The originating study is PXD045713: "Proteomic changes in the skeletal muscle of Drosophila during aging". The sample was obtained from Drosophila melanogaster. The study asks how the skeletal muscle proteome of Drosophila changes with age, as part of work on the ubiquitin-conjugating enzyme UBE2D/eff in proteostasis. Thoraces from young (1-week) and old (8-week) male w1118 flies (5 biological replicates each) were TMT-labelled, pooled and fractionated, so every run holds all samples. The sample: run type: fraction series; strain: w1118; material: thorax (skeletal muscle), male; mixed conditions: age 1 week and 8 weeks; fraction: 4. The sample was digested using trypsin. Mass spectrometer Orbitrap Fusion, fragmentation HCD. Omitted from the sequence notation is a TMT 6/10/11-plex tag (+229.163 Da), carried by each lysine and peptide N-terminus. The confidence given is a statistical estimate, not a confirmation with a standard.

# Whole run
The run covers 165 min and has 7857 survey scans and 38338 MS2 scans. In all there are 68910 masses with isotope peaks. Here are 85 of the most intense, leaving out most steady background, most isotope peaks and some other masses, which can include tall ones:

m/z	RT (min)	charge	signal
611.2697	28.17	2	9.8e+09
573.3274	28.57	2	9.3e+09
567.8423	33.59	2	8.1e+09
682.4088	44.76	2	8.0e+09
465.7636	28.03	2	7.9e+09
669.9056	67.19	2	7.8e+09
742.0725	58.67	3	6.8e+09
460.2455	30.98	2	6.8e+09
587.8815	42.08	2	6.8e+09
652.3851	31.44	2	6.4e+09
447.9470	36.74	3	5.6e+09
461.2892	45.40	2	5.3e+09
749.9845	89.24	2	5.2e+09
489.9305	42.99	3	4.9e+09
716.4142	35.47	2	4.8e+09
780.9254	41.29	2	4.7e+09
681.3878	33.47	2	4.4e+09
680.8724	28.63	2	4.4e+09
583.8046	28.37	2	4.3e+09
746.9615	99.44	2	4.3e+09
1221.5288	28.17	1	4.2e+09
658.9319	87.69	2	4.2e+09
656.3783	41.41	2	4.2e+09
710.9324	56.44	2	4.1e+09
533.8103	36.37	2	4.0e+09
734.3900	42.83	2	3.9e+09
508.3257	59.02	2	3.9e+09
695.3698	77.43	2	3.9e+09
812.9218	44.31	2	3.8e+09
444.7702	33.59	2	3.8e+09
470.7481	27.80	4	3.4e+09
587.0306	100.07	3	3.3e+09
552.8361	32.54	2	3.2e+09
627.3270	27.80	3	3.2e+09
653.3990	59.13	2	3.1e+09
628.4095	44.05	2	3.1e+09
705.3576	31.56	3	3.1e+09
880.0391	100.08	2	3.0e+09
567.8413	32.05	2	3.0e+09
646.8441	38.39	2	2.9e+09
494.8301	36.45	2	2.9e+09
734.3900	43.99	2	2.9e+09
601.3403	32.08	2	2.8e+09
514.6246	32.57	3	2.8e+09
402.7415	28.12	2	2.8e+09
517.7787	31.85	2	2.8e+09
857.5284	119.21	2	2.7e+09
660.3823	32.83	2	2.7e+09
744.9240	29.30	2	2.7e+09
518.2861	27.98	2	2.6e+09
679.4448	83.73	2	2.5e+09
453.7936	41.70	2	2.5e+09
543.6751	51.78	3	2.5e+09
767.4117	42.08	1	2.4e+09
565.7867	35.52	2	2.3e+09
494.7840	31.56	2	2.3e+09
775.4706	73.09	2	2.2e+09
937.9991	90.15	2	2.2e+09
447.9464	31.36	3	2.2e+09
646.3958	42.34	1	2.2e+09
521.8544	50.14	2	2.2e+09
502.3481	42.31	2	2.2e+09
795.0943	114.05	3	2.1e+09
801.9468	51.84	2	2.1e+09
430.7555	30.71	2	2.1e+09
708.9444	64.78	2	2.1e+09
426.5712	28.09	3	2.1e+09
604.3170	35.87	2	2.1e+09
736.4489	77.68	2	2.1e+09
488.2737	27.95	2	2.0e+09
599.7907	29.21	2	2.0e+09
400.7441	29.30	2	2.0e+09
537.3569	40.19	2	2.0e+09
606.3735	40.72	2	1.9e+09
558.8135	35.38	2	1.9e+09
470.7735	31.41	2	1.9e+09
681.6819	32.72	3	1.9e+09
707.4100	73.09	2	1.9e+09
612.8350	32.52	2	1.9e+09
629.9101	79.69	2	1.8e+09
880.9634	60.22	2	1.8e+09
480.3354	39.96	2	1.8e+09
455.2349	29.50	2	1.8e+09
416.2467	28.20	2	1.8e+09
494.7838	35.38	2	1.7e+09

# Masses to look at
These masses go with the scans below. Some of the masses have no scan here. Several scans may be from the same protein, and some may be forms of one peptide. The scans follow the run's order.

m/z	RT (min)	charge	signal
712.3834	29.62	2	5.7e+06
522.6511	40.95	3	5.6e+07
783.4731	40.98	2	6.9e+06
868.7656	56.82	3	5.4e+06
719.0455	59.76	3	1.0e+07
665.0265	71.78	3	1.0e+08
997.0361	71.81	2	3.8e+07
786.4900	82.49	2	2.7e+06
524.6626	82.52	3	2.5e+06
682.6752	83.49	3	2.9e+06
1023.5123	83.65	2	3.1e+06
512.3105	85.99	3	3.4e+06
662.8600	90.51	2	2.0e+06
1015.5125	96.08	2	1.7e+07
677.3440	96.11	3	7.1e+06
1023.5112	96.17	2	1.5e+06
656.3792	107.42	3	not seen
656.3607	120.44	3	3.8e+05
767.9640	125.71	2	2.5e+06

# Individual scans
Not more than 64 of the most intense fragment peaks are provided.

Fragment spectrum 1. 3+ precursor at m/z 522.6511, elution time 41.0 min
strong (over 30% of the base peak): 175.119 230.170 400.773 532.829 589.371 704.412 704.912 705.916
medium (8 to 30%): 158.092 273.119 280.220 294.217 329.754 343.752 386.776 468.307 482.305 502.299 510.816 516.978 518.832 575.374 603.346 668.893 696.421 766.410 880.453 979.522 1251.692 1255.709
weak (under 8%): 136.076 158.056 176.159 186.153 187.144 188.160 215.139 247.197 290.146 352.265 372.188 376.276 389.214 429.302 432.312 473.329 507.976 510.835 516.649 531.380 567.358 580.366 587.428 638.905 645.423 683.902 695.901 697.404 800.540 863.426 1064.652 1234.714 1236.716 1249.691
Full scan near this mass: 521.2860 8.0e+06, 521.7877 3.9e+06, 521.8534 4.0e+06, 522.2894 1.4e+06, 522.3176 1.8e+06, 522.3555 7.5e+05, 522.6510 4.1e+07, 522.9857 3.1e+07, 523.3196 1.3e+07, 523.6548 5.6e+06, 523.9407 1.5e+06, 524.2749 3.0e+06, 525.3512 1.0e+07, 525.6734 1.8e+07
Peaks accounted for:
- immonium Y, 136.076
- y1-17, 158.092
- y1, 175.119
- internal TL-28, 187.144
- internal TL, 215.139
- cleaved tag, 230.170
- y2-17, 273.119
- y2, 290.146
- b1^2, 294.217
- b2^2, 343.752
- y3-17, 372.188
- y3, 389.214
- b3^2, 400.773
- b4^2, 482.305
- y4, 502.299
- precursor-18^3, 516.649
- precursor-17^3, 516.978
- b5^2, 532.829
- b6-18^2, 580.366
- b1, 587.428
- b6^2, 589.371
- y5, 603.346
- b7^2, 638.905
- b8^2, 696.421
- y6, 766.410
- b3, 800.540
- y7-17, 863.426
- y7, 880.453
- y8, 979.522
- b5, 1064.652
Suggested sequence: KVNYTLVDR
Est. probability: 99%
Protein: UDP-glucose 4-epimerase (Gale, Q9W0P5)

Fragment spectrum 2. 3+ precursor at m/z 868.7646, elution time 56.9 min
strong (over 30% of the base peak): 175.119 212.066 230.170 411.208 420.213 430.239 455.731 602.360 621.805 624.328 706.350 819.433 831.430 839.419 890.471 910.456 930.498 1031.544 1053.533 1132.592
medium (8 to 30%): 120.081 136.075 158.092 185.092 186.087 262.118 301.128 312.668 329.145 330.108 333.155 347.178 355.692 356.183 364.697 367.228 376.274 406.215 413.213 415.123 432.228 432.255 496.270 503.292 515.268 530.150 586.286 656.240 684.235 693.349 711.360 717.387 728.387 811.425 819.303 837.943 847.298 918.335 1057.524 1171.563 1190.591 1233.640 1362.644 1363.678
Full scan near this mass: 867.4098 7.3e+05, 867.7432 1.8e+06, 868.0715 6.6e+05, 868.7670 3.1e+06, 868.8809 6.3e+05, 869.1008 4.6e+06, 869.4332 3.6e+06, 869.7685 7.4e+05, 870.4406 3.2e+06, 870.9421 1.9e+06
Peaks accounted for:
- immonium F, 120.081
- y1-17, 158.092
- y1, 175.119
- internal NA, 186.087
- cleaved tag, 230.170
- internal FN, 262.118
- b3^2, 312.668
- internal VND, 329.145
- internal AFN, 333.155
- b4-18^2, 347.178
- b4^2, 356.183
- b1, 367.228
- b5-18^2, 411.208
- b5^2, 420.213
- y4, 432.255
- b6^2, 455.731
- b2, 496.270
- y5, 503.292
- b8^2, 586.286
- y6, 602.360
- b9^2, 621.805
- b3, 624.328
- b4-18, 693.349
- b4, 711.360
- y7, 717.387
- a5, 811.425
- y8, 831.430
- b5, 839.419
- b6, 910.456
- y9, 930.498
- y10, 1031.544
- b7, 1057.524
- y11, 1132.592
- b8, 1171.563
- y12, 1233.640
Suggested sequence: HEQSQAFNAETTTVNDVAGSLR
Est. probability: 99%
Protein: RRP12-like protein (CG2691, Q9VYA7)

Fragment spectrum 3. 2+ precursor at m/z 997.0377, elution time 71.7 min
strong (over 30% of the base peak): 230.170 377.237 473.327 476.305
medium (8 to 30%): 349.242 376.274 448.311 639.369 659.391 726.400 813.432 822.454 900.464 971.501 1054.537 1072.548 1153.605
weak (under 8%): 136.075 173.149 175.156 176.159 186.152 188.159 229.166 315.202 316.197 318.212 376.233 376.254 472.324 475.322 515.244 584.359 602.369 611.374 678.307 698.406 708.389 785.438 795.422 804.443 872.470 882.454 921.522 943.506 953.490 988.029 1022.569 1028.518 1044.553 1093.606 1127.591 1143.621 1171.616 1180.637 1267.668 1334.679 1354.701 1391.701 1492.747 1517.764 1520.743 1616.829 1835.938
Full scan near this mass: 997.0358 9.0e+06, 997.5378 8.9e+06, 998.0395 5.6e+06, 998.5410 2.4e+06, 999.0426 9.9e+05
Peaks accounted for:
- immonium Y, 136.075
- cleaved tag, 230.170
- a1, 349.242
- y1, 376.274
- b1, 377.237
- a2, 448.311
- y2, 473.327
- b2, 476.305
- y3-18, 584.359
- y3, 602.369
- a3, 611.374
- b3, 639.369
- y4, 659.391
- a4, 698.406
- b4-18, 708.389
- b4, 726.400
- a5, 785.438
- b5-18, 795.422
- y5-18, 804.443
- b5, 813.432
- y5, 822.454
- a6, 872.470
- b6-18, 882.454
- b6, 900.464
- y6, 921.522
- a7, 943.506
- b7-18, 953.490
- b7, 971.501
- precursor-18^2, 988.029
- y7, 1022.569
- a8, 1044.553
- b8-18, 1054.537
- b8, 1072.548
- y8, 1093.606
- a9, 1143.621
- b9-18, 1153.605
- b9, 1171.616
- y9, 1180.637
- y10, 1267.668
- b10, 1334.679
- y11, 1354.701
- b11, 1391.701
- a12, 1492.747
- y12, 1517.764
- b12, 1520.743
- y13, 1616.829
Suggested sequence: FVYSSSATVYGEPK
Est. probability: 99%
Protein: UDP-glucose 4-epimerase (Gale, Q9W0P5)

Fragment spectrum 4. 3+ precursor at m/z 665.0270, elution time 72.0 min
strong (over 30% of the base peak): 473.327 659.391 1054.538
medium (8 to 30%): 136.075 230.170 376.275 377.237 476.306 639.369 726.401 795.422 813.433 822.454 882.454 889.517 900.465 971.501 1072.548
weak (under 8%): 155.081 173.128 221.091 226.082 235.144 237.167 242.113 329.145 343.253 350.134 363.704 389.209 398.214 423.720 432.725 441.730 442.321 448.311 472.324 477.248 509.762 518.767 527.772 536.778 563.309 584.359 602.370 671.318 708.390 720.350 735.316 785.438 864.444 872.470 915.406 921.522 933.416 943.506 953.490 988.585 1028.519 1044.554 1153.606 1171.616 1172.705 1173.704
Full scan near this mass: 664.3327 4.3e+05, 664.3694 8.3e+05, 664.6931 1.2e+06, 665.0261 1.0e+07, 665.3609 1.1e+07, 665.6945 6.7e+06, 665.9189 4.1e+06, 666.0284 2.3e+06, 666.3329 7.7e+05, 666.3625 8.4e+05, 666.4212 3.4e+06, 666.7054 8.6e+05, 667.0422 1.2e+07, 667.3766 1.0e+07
Same neutral mass as scan 3, at another charge and at about the same time. The peaks in common include that scan's b8, b9, y1, y2, y3, y4, y5 and y6.
Peaks accounted for:
- immonium Y, 136.075
- internal YG, 221.091
- cleaved tag, 230.170
- y2^2, 237.167
- internal YGE, 350.134
- y1, 376.275
- b1, 377.237
- a2, 448.311
- y2, 473.327
- b2, 476.306
- y3-18, 584.359
- y3, 602.370
- b3, 639.369
- y4, 659.391
- b4-18, 708.390
- b4, 726.401
- a5, 785.438
- b5-18, 795.422
- b5, 813.433
- y5, 822.454
- a6, 872.470
- b6-18, 882.454
- b6, 900.465
- y6, 921.522
- a7, 943.506
- b7-18, 953.490
- b7, 971.501
- a8, 1044.554
- b8-18, 1054.538
- b8, 1072.548
- b9-18, 1153.606
- b9, 1171.616
Suggested sequence: FVYSSSATVYGEPK
Est. probability: 99%
Protein: UDP-glucose 4-epimerase (Gale, Q9W0P5)

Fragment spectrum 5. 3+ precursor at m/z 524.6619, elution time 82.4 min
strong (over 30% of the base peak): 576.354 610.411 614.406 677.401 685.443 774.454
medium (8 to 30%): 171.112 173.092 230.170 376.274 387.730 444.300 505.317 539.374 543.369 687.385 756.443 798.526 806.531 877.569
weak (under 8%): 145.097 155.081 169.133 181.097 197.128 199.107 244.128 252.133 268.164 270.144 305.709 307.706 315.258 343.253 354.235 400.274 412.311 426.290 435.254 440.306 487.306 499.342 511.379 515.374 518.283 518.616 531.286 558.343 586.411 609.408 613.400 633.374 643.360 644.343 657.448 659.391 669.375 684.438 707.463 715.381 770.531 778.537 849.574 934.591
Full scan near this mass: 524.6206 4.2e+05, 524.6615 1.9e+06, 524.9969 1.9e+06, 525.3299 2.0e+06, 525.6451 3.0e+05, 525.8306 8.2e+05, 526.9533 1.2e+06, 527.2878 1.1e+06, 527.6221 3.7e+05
Peaks accounted for:
- internal TA-28, 145.097
- internal TA-18, 155.081
- internal VA, 171.112
- internal TA, 173.092
- internal PT-18, 181.097
- internal PT, 199.107
- cleaved tag, 230.170
- internal PTA-18, 252.133
- internal PTA, 270.144
- a1, 315.258
- b1, 343.253
- y1, 376.274
- y5^2, 387.730
- b2-18, 426.290
- b2, 444.300
- y2-18, 487.306
- y2, 505.317
- a3, 515.374
- b3, 543.369
- y3-18, 558.343
- y3, 576.354
- a4, 586.411
- b4, 614.406
- a5, 657.448
- y4-18, 659.391
- y4, 677.401
- b5, 685.443
- y5-18, 756.443
- a6, 770.531
- y5, 774.454
- b6, 798.526
- b7-18, 877.569
Suggested sequence: LTVAALPTAEK
Est. probability: 99%
Protein: RE67757p (Ski6, Q8SYC8)

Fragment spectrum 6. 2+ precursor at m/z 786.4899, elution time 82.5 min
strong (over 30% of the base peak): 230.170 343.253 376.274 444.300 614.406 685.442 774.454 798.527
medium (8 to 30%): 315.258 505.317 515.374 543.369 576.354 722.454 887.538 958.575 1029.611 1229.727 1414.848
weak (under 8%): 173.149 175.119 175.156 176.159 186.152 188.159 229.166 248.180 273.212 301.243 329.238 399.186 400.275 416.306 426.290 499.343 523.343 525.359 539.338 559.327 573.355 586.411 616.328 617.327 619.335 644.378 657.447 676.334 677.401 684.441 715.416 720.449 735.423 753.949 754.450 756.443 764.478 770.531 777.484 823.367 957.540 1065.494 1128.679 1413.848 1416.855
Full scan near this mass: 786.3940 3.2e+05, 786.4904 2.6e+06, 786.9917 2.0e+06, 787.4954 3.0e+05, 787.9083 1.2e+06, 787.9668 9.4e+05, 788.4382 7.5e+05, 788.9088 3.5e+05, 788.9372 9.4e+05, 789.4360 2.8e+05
The same neutral mass as scan 5, in a different charge state and at about the same time. Shared peaks include that scan's b4, b5, b6, y1, y2, y3, y4 and y5.
Peaks accounted for:
- cleaved tag, 230.170
- a1, 315.258
- b1, 343.253
- y1, 376.274
- internal PTAE, 399.186
- a2, 416.306
- b2-18, 426.290
- b2, 444.300
- y2, 505.317
- a3, 515.374
- b3-18, 525.359
- b3, 543.369
- y3-17, 559.327
- y3, 576.354
- a4, 586.411
- b4, 614.406
- a5, 657.447
- y4, 677.401
- b5, 685.442
- y5-18, 756.443
- a6, 770.531
- y5, 774.454
- precursor-18^2, 777.484
- b6, 798.527
- y6, 887.538
- y7, 958.575
- y8, 1029.611
- y9, 1128.679
- y10, 1229.727
Suggested sequence: LTVAALPTAEK
Est. probability: 99%
Protein: RE67757p (Ski6, Q8SYC8)

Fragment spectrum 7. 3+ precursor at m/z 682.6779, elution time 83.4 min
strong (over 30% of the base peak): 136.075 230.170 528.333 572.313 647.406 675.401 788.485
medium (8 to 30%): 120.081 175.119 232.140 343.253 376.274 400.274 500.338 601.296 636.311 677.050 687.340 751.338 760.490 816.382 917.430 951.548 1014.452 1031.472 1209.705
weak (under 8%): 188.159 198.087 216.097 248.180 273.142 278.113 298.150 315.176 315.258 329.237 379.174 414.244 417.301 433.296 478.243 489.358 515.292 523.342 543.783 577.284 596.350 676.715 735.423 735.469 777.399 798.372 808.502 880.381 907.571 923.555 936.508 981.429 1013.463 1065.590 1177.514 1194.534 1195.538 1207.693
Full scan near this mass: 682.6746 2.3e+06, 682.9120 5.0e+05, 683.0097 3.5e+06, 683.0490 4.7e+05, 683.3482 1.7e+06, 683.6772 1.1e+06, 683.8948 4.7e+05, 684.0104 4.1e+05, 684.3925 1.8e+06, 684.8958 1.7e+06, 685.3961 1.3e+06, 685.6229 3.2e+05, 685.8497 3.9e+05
Peaks accounted for:
- immonium F, 120.081
- immonium Y, 136.075
- y1, 175.119
- internal NT-18, 198.087
- internal NT, 216.097
- cleaved tag, 230.170
- y2, 232.140
- internal YN, 278.113
- y3-64, 315.176
- a1, 315.258
- b1, 343.253
- y3, 379.174
- b2, 400.274
- y4-64, 414.244
- y4, 478.243
- a3, 500.338
- y5-64, 515.292
- b3, 528.333
- y6-64, 572.313
- y6, 636.311
- a4, 647.406
- b4, 675.401
- y7-64, 687.340
- y7, 751.338
- a5, 760.490
- b5, 788.485
- y8-64, 816.382
- y8, 880.381
- y9-64, 917.430
- a6, 923.555
- b6, 951.548
- y9, 981.429
- y10-64, 1031.472
- b7, 1065.590
- y11-64, 1194.534
- y11-64 M+1, 1195.538
Suggested sequence: LGQFLYNTEDGTVM[Oxidation]GR
Est. probability: 99%
Protein: Isoform 2.1 of Sodium/potassium-transporting ATPase subunit beta-2 (nrv2, Q24048-2)

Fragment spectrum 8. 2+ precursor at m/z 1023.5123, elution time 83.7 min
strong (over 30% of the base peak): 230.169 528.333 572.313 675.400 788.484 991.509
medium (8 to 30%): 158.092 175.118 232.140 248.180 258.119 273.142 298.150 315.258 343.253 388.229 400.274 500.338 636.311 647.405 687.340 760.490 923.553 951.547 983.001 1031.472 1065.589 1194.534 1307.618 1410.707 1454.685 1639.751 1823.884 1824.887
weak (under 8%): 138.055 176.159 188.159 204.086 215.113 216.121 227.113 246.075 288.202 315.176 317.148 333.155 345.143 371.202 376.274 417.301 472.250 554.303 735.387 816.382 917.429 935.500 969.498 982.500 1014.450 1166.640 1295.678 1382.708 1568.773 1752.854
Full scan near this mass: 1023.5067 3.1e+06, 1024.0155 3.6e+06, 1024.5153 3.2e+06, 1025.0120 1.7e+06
The same neutral mass as scan 7, in a different charge state and at about the same time. The peaks in common include that scan's b3, b4, b5, b6, b7, y1, y2 and y6.
Peaks accounted for:
- y1-17, 158.092
- y1, 175.118
- y2-17, 215.113
- cleaved tag, 230.169
- y2, 232.140
- y3-64, 315.176
- a1, 315.258
- internal GQF, 333.155
- b1, 343.253
- b2, 400.274
- a3, 500.338
- b3, 528.333
- y6-64, 572.313
- y6, 636.311
- a4, 647.405
- b4, 675.400
- y7-64, 687.340
- a5, 760.490
- b5, 788.484
- y8-64, 816.382
- y9-64, 917.429
- a6, 923.553
- b6, 951.547
- precursor-64^2, 991.509
- y10-64, 1031.472
- b7, 1065.589
- b8, 1166.640
- y11-64, 1194.534
- b9, 1295.678
- y12-64, 1307.618
- a10, 1382.708
- b10, 1410.707
- y13-64, 1454.685
- b12, 1568.773
Suggested sequence: LGQFLYNTEDGTVM[Oxidation]GR
Est. probability: 99%
Protein: Isoform 2.1 of Sodium/potassium-transporting ATPase subunit beta-2 (nrv2, Q24048-2)

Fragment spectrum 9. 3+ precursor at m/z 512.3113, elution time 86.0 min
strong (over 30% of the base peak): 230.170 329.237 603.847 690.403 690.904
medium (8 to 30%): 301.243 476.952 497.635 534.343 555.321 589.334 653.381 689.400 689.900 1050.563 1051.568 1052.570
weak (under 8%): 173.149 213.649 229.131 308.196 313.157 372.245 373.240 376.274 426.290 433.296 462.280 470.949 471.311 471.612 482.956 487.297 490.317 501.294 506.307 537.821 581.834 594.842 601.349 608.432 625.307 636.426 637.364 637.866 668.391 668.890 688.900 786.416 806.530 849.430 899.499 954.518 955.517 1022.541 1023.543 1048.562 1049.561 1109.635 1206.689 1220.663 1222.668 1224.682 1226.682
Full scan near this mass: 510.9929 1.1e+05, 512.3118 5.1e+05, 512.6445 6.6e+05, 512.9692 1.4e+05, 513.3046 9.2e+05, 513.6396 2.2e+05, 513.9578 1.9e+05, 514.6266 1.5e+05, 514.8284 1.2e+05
Peaks accounted for:
- cleaved tag, 230.170
- a1, 301.243
- b1, 329.237
- y1, 376.274
- precursor-18^3, 506.307
- y8-18^2, 594.842
- y8^2, 603.847
- y3, 636.426
- b6, 899.499
- y8, 1206.689
Suggested sequence: VQALEELFK
Est. probability: 40%
Other contenders: none of these 60%
Protein: GH12023p (Dmel\CG10286, Q9VI15), if the peptide is right

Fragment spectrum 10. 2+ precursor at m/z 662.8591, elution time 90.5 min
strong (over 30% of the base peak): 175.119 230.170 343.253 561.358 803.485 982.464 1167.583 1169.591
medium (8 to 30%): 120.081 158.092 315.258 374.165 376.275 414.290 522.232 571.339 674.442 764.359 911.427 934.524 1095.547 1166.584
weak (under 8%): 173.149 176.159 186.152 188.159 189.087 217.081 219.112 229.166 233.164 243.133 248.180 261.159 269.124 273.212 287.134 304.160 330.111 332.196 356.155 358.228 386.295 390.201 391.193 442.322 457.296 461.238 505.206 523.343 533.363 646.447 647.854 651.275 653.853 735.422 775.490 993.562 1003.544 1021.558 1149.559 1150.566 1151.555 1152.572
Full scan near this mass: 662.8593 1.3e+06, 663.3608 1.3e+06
Peaks accounted for:
- immonium F, 120.081
- y1-17, 158.092
- y1, 175.119
- internal SE-28, 189.087
- internal SE, 217.081
- internal AF, 219.112
- cleaved tag, 230.170
- internal FL-28, 233.164
- internal LE, 243.133
- internal FL, 261.159
- y2-17, 287.134
- y2, 304.160
- a1, 315.258
- internal AFL, 332.196
- b1, 343.253
- y3-17, 374.165
- a2, 386.295
- internal FLE, 390.201
- y3, 391.193
- b2, 414.290
- internal AFLE, 461.238
- y4-17, 505.206
- y4, 522.232
- a3, 533.363
- b3, 561.358
- a4, 646.447
- y5, 651.275
- precursor-18^2, 653.853
- b4, 674.442
- y6, 764.359
- a5, 775.490
- b5, 803.485
- y7, 911.427
- b6, 934.524
- y8, 982.464
- a7, 993.562
- b7-18, 1003.544
- b7, 1021.558
Suggested sequence: IAFLEMSER
Est. probability: 99%
Protein: RE67757p (Ski6, Q8SYC8)

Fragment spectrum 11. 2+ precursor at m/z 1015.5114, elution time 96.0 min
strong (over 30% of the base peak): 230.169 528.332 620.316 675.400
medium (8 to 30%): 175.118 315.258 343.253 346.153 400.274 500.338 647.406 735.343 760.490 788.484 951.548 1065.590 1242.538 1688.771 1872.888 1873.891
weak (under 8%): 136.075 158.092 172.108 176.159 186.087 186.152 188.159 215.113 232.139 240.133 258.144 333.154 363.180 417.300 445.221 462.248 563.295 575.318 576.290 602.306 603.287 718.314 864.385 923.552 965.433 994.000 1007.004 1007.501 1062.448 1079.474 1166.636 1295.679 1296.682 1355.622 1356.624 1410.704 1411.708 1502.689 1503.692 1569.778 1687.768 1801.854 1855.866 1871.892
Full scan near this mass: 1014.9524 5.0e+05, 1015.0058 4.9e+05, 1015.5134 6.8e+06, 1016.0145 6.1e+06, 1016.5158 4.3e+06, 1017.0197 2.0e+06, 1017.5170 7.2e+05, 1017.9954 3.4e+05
Compared with scan 8, the neutral mass is about 16.00 Da lighter. The peaks in common include scan 8's b5, b6, b7, b8, b9, b10, y1 and y2. Moved by the same mass: scan 8's y6 to 620.316.
Peaks accounted for:
- immonium Y, 136.075
- y1-17, 158.092
- y1, 175.118
- internal GQ, 186.087
- y2-17, 215.113
- cleaved tag, 230.169
- y2, 232.139
- internal GTV-18, 240.133
- internal GTV, 258.144
- a1, 315.258
- internal GQF, 333.154
- b1, 343.253
- y3-17, 346.153
- y3, 363.180
- b2, 400.274
- y4-17, 445.221
- y4, 462.248
- a3, 500.338
- b3, 528.332
- y5, 563.295
- y6-18, 602.306
- y6-17, 603.287
- y6, 620.316
- a4, 647.406
- b4, 675.400
- y7-17, 718.314
- y7, 735.343
- a5, 760.490
- b5, 788.484
- y8, 864.385
- a6, 923.552
- b6, 951.548
- y9, 965.433
- precursor-17^2, 1007.004
- precursor-17^2 M+1, 1007.501
- y10-17, 1062.448
- b7, 1065.590
- y10, 1079.474
- b8, 1166.636
- y11, 1242.538
- b9, 1295.679
- b9 M+1, 1296.682
- y12, 1355.622
- y12 M+1, 1356.624
- b10, 1410.704
- b10 M+1, 1411.708
- y13, 1502.689
- y13 M+1, 1503.692
- y15, 1687.768
Suggested sequence: LGQFLYNTEDGTVMGR
Est. probability: 99%
Protein: Isoform 2.1 of Sodium/potassium-transporting ATPase subunit beta-2 (nrv2, Q24048-2)

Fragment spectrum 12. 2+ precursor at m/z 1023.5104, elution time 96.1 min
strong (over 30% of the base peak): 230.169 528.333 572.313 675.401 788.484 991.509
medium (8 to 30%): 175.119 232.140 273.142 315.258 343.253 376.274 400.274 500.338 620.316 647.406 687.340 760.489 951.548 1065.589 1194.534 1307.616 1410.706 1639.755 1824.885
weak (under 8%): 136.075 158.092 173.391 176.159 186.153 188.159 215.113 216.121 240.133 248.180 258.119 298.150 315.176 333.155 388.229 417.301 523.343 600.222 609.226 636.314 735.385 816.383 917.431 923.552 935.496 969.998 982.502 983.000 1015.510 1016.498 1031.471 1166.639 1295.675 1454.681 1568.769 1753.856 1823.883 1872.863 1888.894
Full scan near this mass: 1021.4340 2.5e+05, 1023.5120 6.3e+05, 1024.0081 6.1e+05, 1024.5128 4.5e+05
Same precursor as scan 8, but 12 min later. The peaks in common include that scan's b7, b8, b9, b10, b12, y1, y2 and y6.
Peaks accounted for:
- immonium Y, 136.075
- y1-17, 158.092
- y1, 175.119
- y2-17, 215.113
- cleaved tag, 230.169
- y2, 232.140
- y3-64, 315.176
- a1, 315.258
- internal GQF, 333.155
- b1, 343.253
- b2, 400.274
- a3, 500.338
- b3, 528.333
- y6-64, 572.313
- y6, 636.314
- a4, 647.406
- b4, 675.401
- y7-64, 687.340
- a5, 760.489
- b5, 788.484
- y8-64, 816.383
- y9-64, 917.431
- a6, 923.552
- b6, 951.548
- precursor-64^2, 991.509
- y10-64, 1031.471
- b7, 1065.589
- b8, 1166.639
- y11-64, 1194.534
- b9, 1295.675
- y12-64, 1307.616
- b10, 1410.706
- y13-64, 1454.681
- b12, 1568.769
- y15-64, 1639.755
Suggested sequence: LGQFLYNTEDGTVM[Oxidation]GR
Est. probability: 99%
Protein: Isoform 2.1 of Sodium/potassium-transporting ATPase subunit beta-2 (nrv2, Q24048-2)

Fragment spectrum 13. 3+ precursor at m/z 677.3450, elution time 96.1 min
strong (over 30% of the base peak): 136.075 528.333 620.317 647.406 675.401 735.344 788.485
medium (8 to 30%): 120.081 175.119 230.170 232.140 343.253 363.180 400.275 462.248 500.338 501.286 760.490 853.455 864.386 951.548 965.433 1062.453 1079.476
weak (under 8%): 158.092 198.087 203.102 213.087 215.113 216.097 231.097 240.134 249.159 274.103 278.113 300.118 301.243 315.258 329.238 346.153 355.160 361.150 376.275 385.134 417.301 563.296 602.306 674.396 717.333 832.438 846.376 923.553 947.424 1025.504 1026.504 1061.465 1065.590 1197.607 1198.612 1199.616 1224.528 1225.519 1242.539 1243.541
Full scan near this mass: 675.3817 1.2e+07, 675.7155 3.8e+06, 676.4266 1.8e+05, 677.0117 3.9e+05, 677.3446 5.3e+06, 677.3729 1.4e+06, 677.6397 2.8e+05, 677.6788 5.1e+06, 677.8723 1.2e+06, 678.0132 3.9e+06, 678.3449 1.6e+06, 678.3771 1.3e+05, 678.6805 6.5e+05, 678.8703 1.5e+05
Same neutral mass as scan 11, in a different charge state and at about the same time. Recurring here: that scan's y4, y5, y6, y7, y8, y9, y10 and y11.
Peaks accounted for:
- immonium F, 120.081
- immonium Y, 136.075
- y1-17, 158.092
- y1, 175.119
- internal NT-18, 198.087
- internal TE-28, 203.102
- internal TE-18, 213.087
- y2-17, 215.113
- internal NT, 216.097
- cleaved tag, 230.170
- internal TE, 231.097
- y2, 232.140
- internal DGT, 274.103
- internal YN, 278.113
- a1, 315.258
- b1, 343.253
- y3-17, 346.153
- y3, 363.180
- b2, 400.275
- y4, 462.248
- a3, 500.338
- b3, 528.333
- y5, 563.296
- y6-18, 602.306
- y6, 620.317
- a4, 647.406
- b4, 675.401
- y7-18, 717.333
- y7, 735.344
- a5, 760.490
- b5, 788.485
- y8-18, 846.376
- y8, 864.386
- a6, 923.553
- y9-18, 947.424
- b6, 951.548
- y9, 965.433
- y10-18, 1061.465
- y10-17, 1062.453
- b7, 1065.590
- y10, 1079.476
- y11-18, 1224.528
- y11-17, 1225.519
- y11, 1242.539
- y11 M+1, 1243.541
Suggested sequence: LGQFLYNTEDGTVMGR
Est. probability: 99%
Protein: Isoform 2.1 of Sodium/potassium-transporting ATPase subunit beta-2 (nrv2, Q24048-2)

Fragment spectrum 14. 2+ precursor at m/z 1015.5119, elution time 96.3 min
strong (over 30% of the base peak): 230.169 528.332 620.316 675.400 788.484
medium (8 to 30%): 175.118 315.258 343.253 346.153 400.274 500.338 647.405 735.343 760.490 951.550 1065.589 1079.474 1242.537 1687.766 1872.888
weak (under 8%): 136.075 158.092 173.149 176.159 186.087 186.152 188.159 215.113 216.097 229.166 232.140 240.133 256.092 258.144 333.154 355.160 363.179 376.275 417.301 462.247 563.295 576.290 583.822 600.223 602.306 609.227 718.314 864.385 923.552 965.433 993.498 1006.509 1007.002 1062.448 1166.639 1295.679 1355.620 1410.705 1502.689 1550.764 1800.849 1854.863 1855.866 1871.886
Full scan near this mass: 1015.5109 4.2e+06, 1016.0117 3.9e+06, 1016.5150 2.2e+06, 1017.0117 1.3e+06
Same precursor as scan 11 and at about the same time. Shared peaks include scan 11's y7, y8, y9, y10, y11, y12, y13 and y15.
Peaks accounted for:
- immonium Y, 136.075
- y1-17, 158.092
- y1, 175.118
- internal GQ, 186.087
- y2-17, 215.113
- internal NT, 216.097
- cleaved tag, 230.169
- y2, 232.140
- internal GTV-18, 240.133
- internal GTV, 258.144
- a1, 315.258
- internal GQF, 333.154
- b1, 343.253
- y3-17, 346.153
- y3, 363.179
- b2, 400.274
- y4, 462.247
- a3, 500.338
- b3, 528.332
- y5, 563.295
- y6-18, 602.306
- y6, 620.316
- a4, 647.405
- b4, 675.400
- y7-17, 718.314
- y7, 735.343
- a5, 760.490
- b5, 788.484
- y8, 864.385
- a6, 923.552
- b6, 951.550
- y9, 965.433
- precursor-18^2, 1006.509
- precursor-17^2, 1007.002
- y10-17, 1062.448
- b7, 1065.589
- y10, 1079.474
- b8, 1166.639
- y11, 1242.537
- b9, 1295.679
- y12, 1355.620
- b10, 1410.705
- y13, 1502.689
- b12-18, 1550.764
- y15, 1687.766
Suggested sequence: LGQFLYNTEDGTVMGR
Est. probability: 99%
Protein: Isoform 2.1 of Sodium/potassium-transporting ATPase subunit beta-2 (nrv2, Q24048-2)

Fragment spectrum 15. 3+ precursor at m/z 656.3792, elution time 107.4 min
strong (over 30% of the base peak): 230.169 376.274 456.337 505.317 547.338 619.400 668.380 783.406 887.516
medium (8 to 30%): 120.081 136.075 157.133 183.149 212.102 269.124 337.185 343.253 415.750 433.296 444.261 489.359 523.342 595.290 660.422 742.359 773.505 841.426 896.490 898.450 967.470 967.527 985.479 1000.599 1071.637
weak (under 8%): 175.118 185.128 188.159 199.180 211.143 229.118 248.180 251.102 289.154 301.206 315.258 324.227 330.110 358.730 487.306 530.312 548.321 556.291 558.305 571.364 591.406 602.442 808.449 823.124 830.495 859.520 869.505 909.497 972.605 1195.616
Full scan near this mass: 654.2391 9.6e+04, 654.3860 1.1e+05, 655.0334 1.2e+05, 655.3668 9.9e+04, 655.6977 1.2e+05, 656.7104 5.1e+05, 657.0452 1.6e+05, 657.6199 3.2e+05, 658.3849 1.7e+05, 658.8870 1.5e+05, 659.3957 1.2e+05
Peaks accounted for:
- immonium Y, 136.075
- internal LA-28, 157.133
- internal LA, 185.128
- internal PN, 212.102
- internal ID, 229.118
- cleaved tag, 230.169
- internal PNG, 269.124
- a1, 315.258
- b1, 343.253
- y1, 376.274
- b2, 456.337
- y2-18, 487.306
- y2, 505.317
- a3, 591.406
- b3, 619.400
- y3, 668.380
- y4, 783.406
- b5, 830.495
- a6, 859.520
- b6-18, 869.505
- b6, 887.516
- y5, 896.490
- y6, 967.527
- a7, 972.605
- b7, 1000.599
- b8, 1071.637
Suggested sequence: LIYPNGLAIDYEK
Est. probability: 99%
Protein: IP21864p (Lrp4, B5X533)

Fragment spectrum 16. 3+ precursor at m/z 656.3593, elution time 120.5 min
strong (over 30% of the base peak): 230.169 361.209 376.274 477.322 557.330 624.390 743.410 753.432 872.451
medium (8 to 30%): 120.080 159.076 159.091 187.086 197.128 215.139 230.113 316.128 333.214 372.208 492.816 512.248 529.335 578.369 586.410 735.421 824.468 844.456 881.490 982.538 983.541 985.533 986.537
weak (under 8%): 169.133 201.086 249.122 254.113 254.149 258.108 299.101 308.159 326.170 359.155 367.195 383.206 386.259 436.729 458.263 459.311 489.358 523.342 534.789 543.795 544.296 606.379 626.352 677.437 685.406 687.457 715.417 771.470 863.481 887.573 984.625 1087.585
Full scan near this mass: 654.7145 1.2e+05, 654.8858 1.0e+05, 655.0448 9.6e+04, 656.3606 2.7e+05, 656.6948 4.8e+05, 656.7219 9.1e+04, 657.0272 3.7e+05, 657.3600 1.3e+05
Peaks accounted for:
- immonium F, 120.080
- internal TG, 159.076
- immonium W, 159.091
- internal PV-28, 169.133
- internal PV, 197.128
- internal AE, 201.086
- internal IT, 215.139
- internal TGA, 230.113
- cleaved tag, 230.169
- internal FT, 249.122
- internal GAE, 258.108
- internal WE, 316.128
- a1, 333.214
- internal TGAE, 359.155
- b1, 361.209
- y1, 376.274
- internal PVW, 383.206
- b2, 458.263
- y2-18, 459.311
- y2, 477.322
- internal PVWE, 512.248
- a3, 529.335
- b3, 557.330
- y3-18, 606.379
- y3, 624.390
- a4, 715.417
- y4-18, 735.421
- b4, 743.410
- y4, 753.432
- y5, 824.468
- a5, 844.456
- y6-18, 863.481
- b5, 872.451
- y6, 881.490
- y7, 982.538
- y7 M+1, 983.541
- b6, 985.533
Suggested sequence: MPVWEITGAEFTK
Est. probability: 99%
Protein: DNA ligase (DNAlig3, Q9VG84)

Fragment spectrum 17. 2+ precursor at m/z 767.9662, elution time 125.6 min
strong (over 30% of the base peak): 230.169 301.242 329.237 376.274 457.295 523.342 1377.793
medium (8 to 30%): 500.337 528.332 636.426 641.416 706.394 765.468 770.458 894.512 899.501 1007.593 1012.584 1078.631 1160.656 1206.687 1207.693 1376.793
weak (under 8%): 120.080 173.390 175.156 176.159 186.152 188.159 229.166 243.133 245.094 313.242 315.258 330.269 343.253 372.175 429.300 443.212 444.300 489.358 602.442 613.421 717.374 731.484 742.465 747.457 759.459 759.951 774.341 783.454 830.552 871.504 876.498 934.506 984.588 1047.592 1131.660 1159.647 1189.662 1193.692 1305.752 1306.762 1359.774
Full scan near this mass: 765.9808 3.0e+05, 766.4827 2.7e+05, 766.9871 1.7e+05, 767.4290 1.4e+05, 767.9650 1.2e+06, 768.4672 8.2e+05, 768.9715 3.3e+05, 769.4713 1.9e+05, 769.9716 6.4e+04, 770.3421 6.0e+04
Peaks accounted for:
- immonium F, 120.080
- cleaved tag, 230.169
- internal LE, 243.133
- a1, 301.242
- b1, 329.237
- internal LEE, 372.175
- y1, 376.274
- a2, 429.300
- internal ALEE, 443.212
- b2, 457.295
- a3, 500.337
- y2, 523.342
- b3, 528.332
- a4, 613.421
- y3, 636.426
- b4, 641.416
- a5, 742.465
- y4-18, 747.457
- y4, 765.468
- b5, 770.458
- a6, 871.504
- y5-18, 876.498
- y5, 894.512
- b6, 899.501
- a7, 984.588
- y6, 1007.593
- b7, 1012.584
- y7, 1078.631
- a8, 1131.660
- b8, 1159.647
- y8-17, 1189.662
- y8, 1206.687
- y8 M+1, 1207.693
Suggested sequence: VQALEELFK
Est. probability: 99%
Protein: GH12023p (Dmel\CG10286, Q9VI15)

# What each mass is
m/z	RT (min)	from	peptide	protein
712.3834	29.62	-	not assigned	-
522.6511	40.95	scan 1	KVNYTLVDR	Gale
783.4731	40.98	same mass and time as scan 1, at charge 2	KVNYTLVDR	Gale
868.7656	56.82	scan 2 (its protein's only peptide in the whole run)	HEQSQAFNAETTTVNDVAGSLR	CG2691 (rests on one peptide)
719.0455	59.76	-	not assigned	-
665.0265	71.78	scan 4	FVYSSSATVYGEPK	Gale
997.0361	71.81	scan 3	FVYSSSATVYGEPK	Gale
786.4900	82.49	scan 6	LTVAALPTAEK	Ski6
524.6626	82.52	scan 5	LTVAALPTAEK	Ski6
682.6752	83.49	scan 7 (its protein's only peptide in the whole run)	LGQFLYNTEDGTVM[Oxidation]GR	nrv2 (rests on one peptide)
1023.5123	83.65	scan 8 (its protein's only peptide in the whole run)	LGQFLYNTEDGTVM[Oxidation]GR	nrv2 (rests on one peptide)
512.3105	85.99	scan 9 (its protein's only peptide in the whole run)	VQALEELFK (only a guess)	GH12023p (Q9VI15), if the peptide is right (rests on one peptide)
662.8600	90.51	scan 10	IAFLEMSER	Ski6
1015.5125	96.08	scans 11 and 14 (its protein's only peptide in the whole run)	LGQFLYNTEDGTVMGR	nrv2 (rests on one peptide)
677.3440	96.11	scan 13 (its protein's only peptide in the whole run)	LGQFLYNTEDGTVMGR	nrv2 (rests on one peptide)
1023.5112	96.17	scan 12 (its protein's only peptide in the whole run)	LGQFLYNTEDGTVM[Oxidation]GR	nrv2 (rests on one peptide)
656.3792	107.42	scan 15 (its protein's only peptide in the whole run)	LIYPNGLAIDYEK	Lrp4 (rests on one peptide)
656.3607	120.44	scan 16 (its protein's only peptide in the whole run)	MPVWEITGAEFTK	DNAlig3 (rests on one peptide)
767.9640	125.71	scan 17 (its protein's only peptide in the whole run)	VQALEELFK	GH12023p (Q9VI15) (rests on one peptide)

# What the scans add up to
- Scans 1, 3 and 4: 2 peptides of UDP-glucose 4-epimerase (Gale, Q9W0P5). These scans cover residues 128-141 and 294-302 of its 350 residues.
- Scans 5, 6 and 10: 2 peptides of RE67757p (Ski6, Q8SYC8). These scans cover residues 182-201 of its 246 residues.